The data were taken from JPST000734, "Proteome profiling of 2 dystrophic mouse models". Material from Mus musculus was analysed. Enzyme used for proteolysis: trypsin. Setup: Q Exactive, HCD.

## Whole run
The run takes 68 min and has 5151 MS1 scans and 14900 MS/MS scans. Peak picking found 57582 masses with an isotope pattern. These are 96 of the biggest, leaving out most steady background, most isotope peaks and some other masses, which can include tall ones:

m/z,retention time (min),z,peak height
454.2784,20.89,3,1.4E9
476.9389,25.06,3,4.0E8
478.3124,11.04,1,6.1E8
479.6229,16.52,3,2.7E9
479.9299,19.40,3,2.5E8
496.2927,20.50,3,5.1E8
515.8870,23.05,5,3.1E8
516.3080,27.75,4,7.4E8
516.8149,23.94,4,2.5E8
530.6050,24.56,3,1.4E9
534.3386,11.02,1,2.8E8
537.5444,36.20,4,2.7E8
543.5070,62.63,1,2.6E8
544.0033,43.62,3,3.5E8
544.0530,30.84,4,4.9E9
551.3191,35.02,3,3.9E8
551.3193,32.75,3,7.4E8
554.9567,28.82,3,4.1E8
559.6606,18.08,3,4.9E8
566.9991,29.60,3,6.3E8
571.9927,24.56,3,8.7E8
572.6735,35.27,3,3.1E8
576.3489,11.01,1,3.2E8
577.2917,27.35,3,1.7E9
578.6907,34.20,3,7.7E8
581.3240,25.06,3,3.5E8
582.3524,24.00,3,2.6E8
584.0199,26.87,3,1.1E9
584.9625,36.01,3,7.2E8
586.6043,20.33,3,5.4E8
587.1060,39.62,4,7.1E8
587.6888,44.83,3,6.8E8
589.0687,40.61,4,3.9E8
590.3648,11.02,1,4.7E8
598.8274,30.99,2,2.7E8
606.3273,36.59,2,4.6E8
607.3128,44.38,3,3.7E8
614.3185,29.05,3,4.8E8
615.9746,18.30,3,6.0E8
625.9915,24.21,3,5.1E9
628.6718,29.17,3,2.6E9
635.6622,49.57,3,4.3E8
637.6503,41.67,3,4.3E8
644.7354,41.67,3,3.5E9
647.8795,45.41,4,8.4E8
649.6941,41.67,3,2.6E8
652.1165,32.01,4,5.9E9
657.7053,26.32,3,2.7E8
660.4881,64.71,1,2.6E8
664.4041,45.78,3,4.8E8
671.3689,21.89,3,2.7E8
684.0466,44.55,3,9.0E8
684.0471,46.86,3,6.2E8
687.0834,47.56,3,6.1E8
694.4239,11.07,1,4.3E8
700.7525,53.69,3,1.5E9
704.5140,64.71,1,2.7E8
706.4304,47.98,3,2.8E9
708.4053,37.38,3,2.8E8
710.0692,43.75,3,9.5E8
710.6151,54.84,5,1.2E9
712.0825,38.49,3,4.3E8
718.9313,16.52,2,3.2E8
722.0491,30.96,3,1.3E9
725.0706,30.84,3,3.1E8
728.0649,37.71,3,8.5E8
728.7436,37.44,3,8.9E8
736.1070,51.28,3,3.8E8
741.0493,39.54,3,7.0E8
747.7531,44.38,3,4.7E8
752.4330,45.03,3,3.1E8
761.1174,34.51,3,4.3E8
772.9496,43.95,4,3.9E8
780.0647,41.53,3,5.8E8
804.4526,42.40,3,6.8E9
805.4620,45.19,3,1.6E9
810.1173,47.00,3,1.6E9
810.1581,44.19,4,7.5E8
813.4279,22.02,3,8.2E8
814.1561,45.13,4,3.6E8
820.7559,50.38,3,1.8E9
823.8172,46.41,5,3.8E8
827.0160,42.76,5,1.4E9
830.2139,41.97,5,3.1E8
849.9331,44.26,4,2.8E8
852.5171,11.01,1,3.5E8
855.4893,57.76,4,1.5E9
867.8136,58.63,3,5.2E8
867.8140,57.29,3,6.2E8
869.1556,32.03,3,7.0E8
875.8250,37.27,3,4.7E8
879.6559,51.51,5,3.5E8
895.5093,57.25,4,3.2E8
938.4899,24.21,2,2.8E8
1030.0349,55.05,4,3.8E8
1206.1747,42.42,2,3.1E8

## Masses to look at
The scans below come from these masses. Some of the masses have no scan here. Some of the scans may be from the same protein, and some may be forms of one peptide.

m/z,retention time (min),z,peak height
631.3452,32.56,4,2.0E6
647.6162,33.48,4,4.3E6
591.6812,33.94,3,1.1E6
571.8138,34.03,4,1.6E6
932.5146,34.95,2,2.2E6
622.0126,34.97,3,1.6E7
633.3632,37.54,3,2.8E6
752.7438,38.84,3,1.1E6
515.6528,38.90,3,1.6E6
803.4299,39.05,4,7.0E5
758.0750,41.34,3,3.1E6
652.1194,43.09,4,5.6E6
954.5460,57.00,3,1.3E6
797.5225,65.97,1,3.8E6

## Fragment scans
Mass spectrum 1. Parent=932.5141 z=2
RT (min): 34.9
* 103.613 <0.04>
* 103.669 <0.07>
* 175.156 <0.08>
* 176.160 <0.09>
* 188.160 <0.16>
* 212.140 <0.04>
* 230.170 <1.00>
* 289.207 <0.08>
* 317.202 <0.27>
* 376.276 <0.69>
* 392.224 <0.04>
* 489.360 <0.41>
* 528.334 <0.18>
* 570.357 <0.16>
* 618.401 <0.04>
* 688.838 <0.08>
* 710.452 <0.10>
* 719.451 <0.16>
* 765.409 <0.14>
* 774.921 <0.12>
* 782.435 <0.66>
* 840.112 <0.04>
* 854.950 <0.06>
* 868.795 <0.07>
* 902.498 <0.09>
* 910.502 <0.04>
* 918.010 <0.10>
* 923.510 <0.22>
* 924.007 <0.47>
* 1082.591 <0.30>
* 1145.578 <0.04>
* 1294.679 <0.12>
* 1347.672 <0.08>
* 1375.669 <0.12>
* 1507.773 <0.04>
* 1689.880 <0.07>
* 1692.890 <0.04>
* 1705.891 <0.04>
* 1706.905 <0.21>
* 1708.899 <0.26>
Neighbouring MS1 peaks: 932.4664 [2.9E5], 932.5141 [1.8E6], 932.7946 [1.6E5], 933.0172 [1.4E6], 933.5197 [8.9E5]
Shortlist:
1. [TMT6plex]-SPRPDSFETEIK[TMT6plex] (confidence 0.99)
From: RAB3 GTPase activating protein subunit 2 (Rab3gap2, E9QKE4)
Annotated peaks:
intact tag	230.170
a1+	289.207
b1+	317.202
y1+	376.276
y2+	489.360
b3+	570.357
y3+	618.401
y4+	719.451
b5-NH3+	765.409
b5+	782.435
p-H2O++	923.510
p-NH3++	924.007
y7+	1082.591
b8+	1145.578
y9+	1294.679
a10+	1347.672
b10+	1375.669

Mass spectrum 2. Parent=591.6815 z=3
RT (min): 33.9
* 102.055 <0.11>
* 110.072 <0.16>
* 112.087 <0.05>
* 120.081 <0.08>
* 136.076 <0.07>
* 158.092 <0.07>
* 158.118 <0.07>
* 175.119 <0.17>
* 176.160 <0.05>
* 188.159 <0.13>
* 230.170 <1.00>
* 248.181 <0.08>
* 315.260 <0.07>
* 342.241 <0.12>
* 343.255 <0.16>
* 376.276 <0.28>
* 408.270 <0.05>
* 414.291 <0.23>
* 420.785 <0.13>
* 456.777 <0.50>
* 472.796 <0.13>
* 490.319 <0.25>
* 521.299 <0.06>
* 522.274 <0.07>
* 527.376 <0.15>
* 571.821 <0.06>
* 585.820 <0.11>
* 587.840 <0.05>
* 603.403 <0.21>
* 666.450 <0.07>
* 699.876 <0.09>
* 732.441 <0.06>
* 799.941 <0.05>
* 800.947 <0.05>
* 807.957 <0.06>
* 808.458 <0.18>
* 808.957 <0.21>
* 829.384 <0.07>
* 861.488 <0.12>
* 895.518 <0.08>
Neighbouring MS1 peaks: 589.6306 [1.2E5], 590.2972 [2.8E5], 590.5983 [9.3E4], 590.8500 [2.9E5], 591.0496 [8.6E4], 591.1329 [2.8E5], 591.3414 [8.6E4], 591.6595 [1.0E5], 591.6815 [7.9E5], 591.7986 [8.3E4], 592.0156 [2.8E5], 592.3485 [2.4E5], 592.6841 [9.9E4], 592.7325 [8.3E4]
Shortlist:
1. [TMT6plex]-LAIRNDEELNK[TMT6plex] (confidence 0.99)
From: Histone H2A type 1-B (H2ac4, C0HKE1) (or a close relative)
Annotated peaks:
Imm-E	102.055
Imm-R-NH3	112.087
intact tag	230.170
a1+	315.260
b4++	342.241
b1+	343.255
y1+	376.276
b2+	414.291
b6++	456.777
y2+	490.319
b7++	521.299
b3+	527.376
b8++	585.820
y3+	603.403
b4-NH3+	666.450
y4+	732.441
y5+	861.488
b6-NH3+	895.518

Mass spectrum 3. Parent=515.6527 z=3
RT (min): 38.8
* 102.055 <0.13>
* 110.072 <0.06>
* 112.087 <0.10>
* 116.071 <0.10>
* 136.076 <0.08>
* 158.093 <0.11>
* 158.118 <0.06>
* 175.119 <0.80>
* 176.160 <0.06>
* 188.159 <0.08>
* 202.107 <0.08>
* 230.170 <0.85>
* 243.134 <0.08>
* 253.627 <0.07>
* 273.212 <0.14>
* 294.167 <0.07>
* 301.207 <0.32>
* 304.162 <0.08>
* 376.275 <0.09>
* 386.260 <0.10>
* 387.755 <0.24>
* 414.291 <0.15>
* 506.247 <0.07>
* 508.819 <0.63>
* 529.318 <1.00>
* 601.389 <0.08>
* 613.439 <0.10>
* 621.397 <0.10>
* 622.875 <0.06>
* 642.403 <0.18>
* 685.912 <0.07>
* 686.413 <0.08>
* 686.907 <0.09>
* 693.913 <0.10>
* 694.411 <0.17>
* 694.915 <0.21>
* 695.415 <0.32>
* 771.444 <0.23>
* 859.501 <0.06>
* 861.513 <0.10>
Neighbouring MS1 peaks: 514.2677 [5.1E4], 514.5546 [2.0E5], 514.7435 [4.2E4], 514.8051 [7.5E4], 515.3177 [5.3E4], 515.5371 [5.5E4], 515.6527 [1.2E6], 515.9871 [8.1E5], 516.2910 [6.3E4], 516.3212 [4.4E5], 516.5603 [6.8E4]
Shortlist:
1. [TMT6plex]-AIDLEIK[TMT6plex]ER (confidence 0.99)
From: Nexilin (Nexn, Q7TPW1)
Annotated peaks:
Imm-E	102.055
Imm-R-NH3	112.087
y1-NH3+	158.093
y1+	175.119
intact tag	230.170
LE internal	243.134
a1+	273.212
b1+	301.207
y2+	304.162
y4++	387.755
b2+	414.291
y6++	508.819
b3+	529.318
b7++	621.397
y8++	622.875
b4+	642.403
b8++	685.912
b8++ 13C	686.413
b5+	771.444

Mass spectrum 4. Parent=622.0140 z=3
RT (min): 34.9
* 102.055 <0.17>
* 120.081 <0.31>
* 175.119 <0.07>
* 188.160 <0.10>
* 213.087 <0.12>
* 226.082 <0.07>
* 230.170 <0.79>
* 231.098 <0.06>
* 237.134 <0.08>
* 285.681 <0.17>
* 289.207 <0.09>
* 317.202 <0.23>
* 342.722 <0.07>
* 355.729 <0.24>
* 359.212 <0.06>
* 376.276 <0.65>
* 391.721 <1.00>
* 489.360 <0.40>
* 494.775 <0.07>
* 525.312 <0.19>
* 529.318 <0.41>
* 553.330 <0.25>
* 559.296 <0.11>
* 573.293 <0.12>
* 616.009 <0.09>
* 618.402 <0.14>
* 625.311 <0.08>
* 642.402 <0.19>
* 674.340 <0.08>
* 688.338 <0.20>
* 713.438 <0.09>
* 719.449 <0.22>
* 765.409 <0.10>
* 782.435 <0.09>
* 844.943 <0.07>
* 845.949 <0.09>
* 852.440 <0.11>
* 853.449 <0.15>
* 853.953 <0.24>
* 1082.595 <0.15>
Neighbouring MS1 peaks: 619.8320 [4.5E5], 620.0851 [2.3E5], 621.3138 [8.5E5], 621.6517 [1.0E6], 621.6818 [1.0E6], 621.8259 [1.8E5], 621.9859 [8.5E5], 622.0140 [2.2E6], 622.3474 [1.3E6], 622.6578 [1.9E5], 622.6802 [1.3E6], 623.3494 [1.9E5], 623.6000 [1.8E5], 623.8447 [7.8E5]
The same neutral mass as scan 1, in a different charge state and at about the same time. Shared peaks include that scan's b1+, b5+, y1+, y2+, y3+, y4+ and y7+.
Shortlist:
1. [TMT6plex]-SPRPDSFETEIK[TMT6plex] (confidence 0.99)
From: RAB3 GTPase activating protein subunit 2 (Rab3gap2, E9QKE4)
Annotated peaks:
Imm-E	102.055
Imm-F	120.081
PD internal	213.087
intact tag	230.170
ET internal	231.098
b3++	285.681
a1+	289.207
b1+	317.202
y1+	376.276
b5++	391.721
y2+	489.360
b3-NH3+	553.330
b8++	573.293
p-H2O+++	616.009
y3+	618.402
b10++	688.338
y4+	719.449
b5-NH3+	765.409
b5+	782.435
b6-NH3+	852.440
y7+	1082.595

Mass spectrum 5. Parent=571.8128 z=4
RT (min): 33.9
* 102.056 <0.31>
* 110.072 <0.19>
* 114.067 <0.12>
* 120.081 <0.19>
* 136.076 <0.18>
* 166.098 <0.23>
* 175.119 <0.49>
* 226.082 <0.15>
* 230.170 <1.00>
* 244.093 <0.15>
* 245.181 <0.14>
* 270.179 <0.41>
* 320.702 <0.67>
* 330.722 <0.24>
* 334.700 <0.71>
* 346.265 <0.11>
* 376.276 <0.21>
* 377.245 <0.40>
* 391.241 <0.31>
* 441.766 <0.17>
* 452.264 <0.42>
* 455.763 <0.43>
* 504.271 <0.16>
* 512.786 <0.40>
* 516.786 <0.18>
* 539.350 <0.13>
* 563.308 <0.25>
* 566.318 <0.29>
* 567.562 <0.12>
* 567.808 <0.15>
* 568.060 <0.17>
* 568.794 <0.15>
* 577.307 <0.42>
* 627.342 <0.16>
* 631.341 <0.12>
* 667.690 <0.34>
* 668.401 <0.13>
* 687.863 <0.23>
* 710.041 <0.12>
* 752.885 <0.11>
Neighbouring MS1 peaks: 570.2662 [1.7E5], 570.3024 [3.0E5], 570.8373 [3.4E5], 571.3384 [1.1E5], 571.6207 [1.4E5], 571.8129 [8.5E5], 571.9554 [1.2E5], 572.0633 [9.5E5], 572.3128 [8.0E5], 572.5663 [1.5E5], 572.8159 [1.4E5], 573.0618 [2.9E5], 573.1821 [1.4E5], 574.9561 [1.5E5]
Shortlist: unassigned

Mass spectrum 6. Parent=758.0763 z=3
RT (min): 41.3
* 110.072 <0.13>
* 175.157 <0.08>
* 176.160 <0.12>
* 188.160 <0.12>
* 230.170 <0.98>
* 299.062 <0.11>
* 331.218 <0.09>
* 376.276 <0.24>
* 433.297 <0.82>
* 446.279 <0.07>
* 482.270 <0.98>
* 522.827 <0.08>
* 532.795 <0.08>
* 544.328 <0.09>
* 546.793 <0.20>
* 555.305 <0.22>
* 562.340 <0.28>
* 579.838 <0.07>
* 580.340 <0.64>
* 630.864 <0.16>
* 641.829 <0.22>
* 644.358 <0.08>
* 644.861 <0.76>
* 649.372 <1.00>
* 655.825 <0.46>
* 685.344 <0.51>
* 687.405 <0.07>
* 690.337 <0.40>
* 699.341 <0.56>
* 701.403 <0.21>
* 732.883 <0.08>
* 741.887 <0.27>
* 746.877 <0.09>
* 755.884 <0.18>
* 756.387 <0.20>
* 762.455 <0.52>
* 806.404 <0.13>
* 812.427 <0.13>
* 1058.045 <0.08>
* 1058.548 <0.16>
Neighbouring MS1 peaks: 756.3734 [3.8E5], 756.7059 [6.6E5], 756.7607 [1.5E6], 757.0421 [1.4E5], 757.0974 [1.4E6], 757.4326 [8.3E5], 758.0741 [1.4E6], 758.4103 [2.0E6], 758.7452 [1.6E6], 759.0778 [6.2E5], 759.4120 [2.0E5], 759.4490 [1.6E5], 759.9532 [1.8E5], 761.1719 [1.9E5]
Shortlist:
1. [TMT6plex]-TK[TMT6plex]C[Carbamidomethyl]DEW[Dioxidation]SIISEGK[TMT6plex] (confidence 0.90)
From: Serotransferrin (Tf, Q921I1)
Annotated peaks:
intact tag	230.170
b1+	331.218
y1+	376.276
y2+	433.297
b4++	482.270
y3-H2O+	544.328
b5++	546.793
y3+	562.340
y4+	649.372
b6++	655.825
b7-H2O++	690.337
b7++	699.341
b8-H2O++	746.877
b8++	755.884
b8++ 13C	756.387
y5+	762.455
b9++	812.427

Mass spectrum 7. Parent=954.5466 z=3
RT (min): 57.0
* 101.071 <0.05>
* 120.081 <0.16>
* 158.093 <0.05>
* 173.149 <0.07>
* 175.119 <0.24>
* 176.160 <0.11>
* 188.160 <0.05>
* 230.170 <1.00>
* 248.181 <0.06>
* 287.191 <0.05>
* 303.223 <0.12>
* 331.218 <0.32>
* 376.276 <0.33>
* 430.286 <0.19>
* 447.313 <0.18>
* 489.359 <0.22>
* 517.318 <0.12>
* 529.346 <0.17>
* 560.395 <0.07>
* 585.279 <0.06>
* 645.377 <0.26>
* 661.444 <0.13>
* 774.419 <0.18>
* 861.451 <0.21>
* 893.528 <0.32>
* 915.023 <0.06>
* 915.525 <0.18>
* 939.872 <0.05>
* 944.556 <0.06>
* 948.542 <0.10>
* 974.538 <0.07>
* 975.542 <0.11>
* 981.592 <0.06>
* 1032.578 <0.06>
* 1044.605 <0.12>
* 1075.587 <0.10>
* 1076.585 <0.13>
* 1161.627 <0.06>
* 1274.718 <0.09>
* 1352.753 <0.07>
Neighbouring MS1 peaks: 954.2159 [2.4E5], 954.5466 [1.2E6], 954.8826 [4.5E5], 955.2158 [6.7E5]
Shortlist:
1. [TMT6plex]-TVSQESLTPGK[TMT6plex]LEINFEQLLR as its M+1 isotope (confidence 0.99)
From: Nexilin (Nexn, Q7TPW1)
Annotated peaks:
Imm-Q	101.071
Imm-F	120.081
y1-NH3+	158.093
y1+	175.119
intact tag	230.170
a1+	303.223
b1+	331.218
b2+	430.286
b3+	517.318
y4+	529.346
b4+	645.377
b5+	774.419
b6+	861.451
y13++	893.528
b13++	915.023
b13++ 13C	915.525
p-NH3+++	948.542
b7+	974.538
b7+ 13C	975.542
y8+	1032.578
b8+	1075.587
b8+ 13C	1076.585
y9+	1161.627
y10+	1274.718

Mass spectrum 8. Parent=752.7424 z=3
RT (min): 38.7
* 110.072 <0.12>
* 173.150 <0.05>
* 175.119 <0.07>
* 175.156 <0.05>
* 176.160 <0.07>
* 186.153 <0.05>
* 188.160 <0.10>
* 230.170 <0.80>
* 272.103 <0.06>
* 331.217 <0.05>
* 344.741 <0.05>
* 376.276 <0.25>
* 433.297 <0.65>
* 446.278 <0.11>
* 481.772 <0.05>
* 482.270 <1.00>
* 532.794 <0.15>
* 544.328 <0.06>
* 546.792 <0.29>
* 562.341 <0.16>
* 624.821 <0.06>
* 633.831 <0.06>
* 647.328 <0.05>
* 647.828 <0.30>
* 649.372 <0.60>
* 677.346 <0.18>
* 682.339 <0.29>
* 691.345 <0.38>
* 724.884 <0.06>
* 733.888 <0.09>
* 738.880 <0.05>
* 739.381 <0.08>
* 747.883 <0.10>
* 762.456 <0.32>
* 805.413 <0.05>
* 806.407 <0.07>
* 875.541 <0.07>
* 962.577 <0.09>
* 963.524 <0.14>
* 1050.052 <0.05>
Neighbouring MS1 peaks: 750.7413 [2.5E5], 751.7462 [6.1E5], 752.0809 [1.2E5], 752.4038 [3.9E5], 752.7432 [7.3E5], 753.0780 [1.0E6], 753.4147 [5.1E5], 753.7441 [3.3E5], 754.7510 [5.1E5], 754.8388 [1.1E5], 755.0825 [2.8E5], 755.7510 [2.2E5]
Against scan 6, this peptide measures about 16.00 Da lighter. Shared peaks include that scan's b1+, b4++, b5++, y1+, y2+, y3+, y4+ and y5+. Moved by the same mass, divided by the ion's charge: that scan's b6++ to 647.828, b7++ to 691.345, b8++ to 747.883.
Shortlist:
1. [TMT6plex]-TK[TMT6plex]C[Carbamidomethyl]DEW[Oxidation]SIISEGK[TMT6plex] (confidence 0.90)
From: Serotransferrin (Tf, Q921I1)
Annotated peaks:
intact tag	230.170
b1+	331.217
b2++	344.741
y1+	376.276
y2+	433.297
b4++	482.270
y3-H2O+	544.328
b5++	546.792
y3+	562.341
b6++	647.828
y4+	649.372
b7-H2O++	682.339
b7++	691.345
b8-H2O++	738.880
b8-NH3++	739.381
b8++	747.883
y5+	762.456
y6+	875.541
y7+	962.577
b4+	963.524

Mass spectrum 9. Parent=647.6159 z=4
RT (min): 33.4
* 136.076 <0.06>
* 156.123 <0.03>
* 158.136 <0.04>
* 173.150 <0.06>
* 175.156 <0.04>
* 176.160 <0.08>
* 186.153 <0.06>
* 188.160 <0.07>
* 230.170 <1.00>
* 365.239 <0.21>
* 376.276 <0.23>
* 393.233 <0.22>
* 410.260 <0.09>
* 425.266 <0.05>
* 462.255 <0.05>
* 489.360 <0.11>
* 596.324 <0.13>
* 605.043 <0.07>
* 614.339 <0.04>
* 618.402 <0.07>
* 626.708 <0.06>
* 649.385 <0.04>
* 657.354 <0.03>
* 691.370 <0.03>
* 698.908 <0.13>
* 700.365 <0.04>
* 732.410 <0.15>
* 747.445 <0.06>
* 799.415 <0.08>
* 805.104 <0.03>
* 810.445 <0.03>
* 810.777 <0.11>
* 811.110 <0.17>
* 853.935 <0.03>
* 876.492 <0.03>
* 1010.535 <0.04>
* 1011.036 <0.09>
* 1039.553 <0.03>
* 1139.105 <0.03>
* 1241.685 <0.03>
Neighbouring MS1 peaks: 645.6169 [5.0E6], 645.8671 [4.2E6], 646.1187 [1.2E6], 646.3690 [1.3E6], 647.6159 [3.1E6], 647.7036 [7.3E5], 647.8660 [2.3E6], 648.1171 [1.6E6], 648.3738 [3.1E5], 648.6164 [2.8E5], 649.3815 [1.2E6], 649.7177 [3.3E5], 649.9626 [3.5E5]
Shortlist:
1. [TMT6plex]-YS[Dehydrated]QK[TMT6plex]EDK[TMT6plex]YEEEIK[TMT6plex] (confidence 0.55)
2. [TMT6plex]-YSQK[TMT6plex]ED[Dehydrated]K[TMT6plex]YEEEIK[TMT6plex] (confidence 0.30)
3. [TMT6plex]-YSQK[TMT6plex]E[Dehydrated]DK[TMT6plex]YEEEIK[TMT6plex] (confidence 0.05)
From: Tropomyosin alpha-1 chain (Tpm1, P58771) (or a close relative)
Annotated peaks, assuming the first:
Imm-Y	136.076
intact tag	230.170
a1+	365.239
y1+	376.276
b1+	393.233
b2+	462.255
y2+	489.360
b6++	596.324
b9+++	614.339
y3+	618.402
b10+++	657.354
y7++	698.908
b11+++	700.365
y12+++	732.410
y4+	747.445
y5+	876.492
y6+	1039.553

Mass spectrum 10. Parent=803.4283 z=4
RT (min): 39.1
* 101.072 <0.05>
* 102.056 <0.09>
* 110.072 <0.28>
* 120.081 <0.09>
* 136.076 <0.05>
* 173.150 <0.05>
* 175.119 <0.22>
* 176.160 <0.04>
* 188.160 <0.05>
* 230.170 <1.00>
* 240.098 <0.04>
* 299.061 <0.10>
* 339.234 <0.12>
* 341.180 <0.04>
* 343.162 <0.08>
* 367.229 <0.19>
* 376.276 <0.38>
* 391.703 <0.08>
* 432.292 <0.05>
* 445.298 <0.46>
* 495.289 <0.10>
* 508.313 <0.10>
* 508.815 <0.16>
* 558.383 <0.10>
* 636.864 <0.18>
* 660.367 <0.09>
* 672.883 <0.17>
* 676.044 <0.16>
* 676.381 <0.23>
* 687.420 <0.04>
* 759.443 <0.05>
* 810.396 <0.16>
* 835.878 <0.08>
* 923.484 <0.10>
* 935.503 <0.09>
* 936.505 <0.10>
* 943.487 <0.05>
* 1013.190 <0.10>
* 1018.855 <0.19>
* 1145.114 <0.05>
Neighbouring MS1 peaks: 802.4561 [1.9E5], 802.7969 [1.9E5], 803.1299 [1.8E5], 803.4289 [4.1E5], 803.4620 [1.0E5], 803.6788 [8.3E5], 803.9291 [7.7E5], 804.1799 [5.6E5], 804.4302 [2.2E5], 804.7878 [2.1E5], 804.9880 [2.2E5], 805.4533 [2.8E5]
Shortlist:
1. [TMT6plex]-HQEGEIFDTEK[TMT6plex]EK[TMT6plex]YEITE[Methyl]QR (confidence 0.35)
From: Large ribosomal subunit protein eL6 (Rpl6, P47911), if the peptide is right
Annotated peaks:
Imm-Q	101.072
Imm-E	102.056
Imm-H	110.072
Imm-F	120.081
Imm-Y	136.076
y1+	175.119
intact tag	230.170
a1+	339.234
b4++	341.180
b1+	367.229
b2+	495.289
y5+	660.367
y12+++	676.044
y12+++ 13C	676.381
b5+	810.396
b6+	923.484

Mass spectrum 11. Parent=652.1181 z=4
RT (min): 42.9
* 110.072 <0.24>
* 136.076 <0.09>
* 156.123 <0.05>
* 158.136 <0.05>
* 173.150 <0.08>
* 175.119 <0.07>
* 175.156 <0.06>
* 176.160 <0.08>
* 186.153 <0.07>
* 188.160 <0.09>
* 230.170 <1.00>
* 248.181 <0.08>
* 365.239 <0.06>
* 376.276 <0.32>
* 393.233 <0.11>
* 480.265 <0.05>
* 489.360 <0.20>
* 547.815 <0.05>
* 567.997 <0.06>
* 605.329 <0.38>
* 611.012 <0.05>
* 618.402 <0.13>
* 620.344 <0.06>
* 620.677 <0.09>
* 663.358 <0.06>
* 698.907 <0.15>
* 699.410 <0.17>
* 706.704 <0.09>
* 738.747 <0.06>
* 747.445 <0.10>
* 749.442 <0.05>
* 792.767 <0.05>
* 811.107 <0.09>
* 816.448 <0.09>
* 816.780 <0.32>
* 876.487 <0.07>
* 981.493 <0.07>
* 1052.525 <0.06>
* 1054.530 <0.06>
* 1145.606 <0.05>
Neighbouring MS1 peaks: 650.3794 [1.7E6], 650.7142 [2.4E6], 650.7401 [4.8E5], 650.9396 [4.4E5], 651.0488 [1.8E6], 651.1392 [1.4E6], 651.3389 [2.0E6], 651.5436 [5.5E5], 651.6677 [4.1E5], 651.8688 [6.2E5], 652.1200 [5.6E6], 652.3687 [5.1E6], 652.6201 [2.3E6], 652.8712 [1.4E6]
Shortlist:
1. [TMT6plex]-YSQK[TMT6plex]EDK[TMT6plex]YEEEIK[TMT6plex] (confidence 0.99)
From: Tropomyosin alpha-1 chain (Tpm1, P58771) (or a close relative)
Annotated peaks:
Imm-Y	136.076
intact tag	230.170
a1+	365.239
y1+	376.276
b1+	393.233
b2+	480.265
y2+	489.360
b5++	547.815
b6++	605.329
y3+	618.402
b9+++	620.344
b9+++ 13C	620.677
b10+++	663.358
y7++	698.907
y7++ 13C	699.410
y4+	747.445
y5+	876.487

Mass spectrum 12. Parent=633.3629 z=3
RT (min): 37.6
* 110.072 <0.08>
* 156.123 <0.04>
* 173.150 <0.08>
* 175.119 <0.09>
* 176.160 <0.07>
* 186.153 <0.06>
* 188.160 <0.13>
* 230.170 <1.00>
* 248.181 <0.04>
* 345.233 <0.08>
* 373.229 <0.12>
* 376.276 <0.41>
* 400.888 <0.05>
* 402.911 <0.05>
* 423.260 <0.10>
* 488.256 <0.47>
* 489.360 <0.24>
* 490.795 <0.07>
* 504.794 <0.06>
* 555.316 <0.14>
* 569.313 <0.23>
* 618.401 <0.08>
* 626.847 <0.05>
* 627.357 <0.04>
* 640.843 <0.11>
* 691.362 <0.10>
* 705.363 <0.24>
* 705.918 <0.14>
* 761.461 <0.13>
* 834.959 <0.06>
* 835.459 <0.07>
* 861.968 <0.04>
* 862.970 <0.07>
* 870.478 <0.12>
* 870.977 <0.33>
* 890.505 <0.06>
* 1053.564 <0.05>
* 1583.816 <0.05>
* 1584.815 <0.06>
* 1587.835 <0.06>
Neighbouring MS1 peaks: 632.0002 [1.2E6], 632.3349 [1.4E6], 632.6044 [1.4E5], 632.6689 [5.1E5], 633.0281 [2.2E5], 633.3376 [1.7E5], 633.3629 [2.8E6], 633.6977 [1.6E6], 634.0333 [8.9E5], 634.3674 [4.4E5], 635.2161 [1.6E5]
Compared with scan 11, this peptide measures about 707.38 Da lighter. The peaks in common include scan 11's y1+, y2+ and y3+.
Shortlist:
1. [TMT6plex]-E[Methyl]DK[TMT6plex]YEE[Methyl]EIK[TMT6plex] (confidence 0.90)
From: Tropomyosin alpha-1 chain (Tpm1, P58771) (or a close relative)
Annotated peaks:
intact tag	230.170
a1+	345.233
b1+	373.229
y1+	376.276
b3++	423.260
b2+	488.256
y2+	489.360
b4++	504.794
b5++	569.313
y3+	618.401
p-H2O+++	627.357
b6++	640.843
b7++	705.363
y7++	705.918
y4+	761.461
y5+	890.505
y6+	1053.564

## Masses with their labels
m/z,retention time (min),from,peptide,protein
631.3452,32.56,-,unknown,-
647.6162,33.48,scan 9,[TMT6plex]-YS[Dehydrated]QK[TMT6plex]EDK[TMT6plex]YEEEIK[TMT6plex] (site uncertain),Tpm1 (or a close relative)
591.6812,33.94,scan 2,[TMT6plex]-LAIRNDEELNK[TMT6plex],H2ac4 (or a close relative)
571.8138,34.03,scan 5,unknown,-
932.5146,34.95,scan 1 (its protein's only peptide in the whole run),[TMT6plex]-SPRPDSFETEIK[TMT6plex],Rab3gap2 (rests on one peptide)
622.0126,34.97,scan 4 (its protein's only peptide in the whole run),[TMT6plex]-SPRPDSFETEIK[TMT6plex],Rab3gap2 (rests on one peptide)
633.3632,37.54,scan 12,[TMT6plex]-E[Methyl]DK[TMT6plex]YEE[Methyl]EIK[TMT6plex],Tpm1 (or a close relative)
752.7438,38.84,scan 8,[TMT6plex]-TK[TMT6plex]C[Carbamidomethyl]DEW[Oxidation]SIISEGK[TMT6plex],Tf
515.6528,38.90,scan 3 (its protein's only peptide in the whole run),[TMT6plex]-AIDLEIK[TMT6plex]ER,Nexn (rests on one peptide)
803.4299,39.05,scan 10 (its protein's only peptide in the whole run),[TMT6plex]-HQEGEIFDTEK[TMT6plex]EK[TMT6plex]YEITE[Methyl]QR (only a guess),"Rpl6, if the peptide is right (rests on one peptide)"
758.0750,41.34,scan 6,[TMT6plex]-TK[TMT6plex]C[Carbamidomethyl]DEW[Dioxidation]SIISEGK[TMT6plex],Tf
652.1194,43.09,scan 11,[TMT6plex]-YSQK[TMT6plex]EDK[TMT6plex]YEEEIK[TMT6plex],Tpm1 (or a close relative)
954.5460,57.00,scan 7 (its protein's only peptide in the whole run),[TMT6plex]-TVSQESLTPGK[TMT6plex]LEINFEQLLR as its M+1 isotope,Nexn (rests on one peptide)
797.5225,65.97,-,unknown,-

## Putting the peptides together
- Scans 3 and 7: 2 peptides of Nexilin (Nexn, Q7TPW1). These scans cover residues 294-314 and 407-415 of its 607 residues.
- Scans 9, 11 and 12: 2 peptides of Tropomyosin alpha-1 chain (Tpm1, P58771). These scans cover residues 214-226 of its 284 residues. Each could also come from a close relative.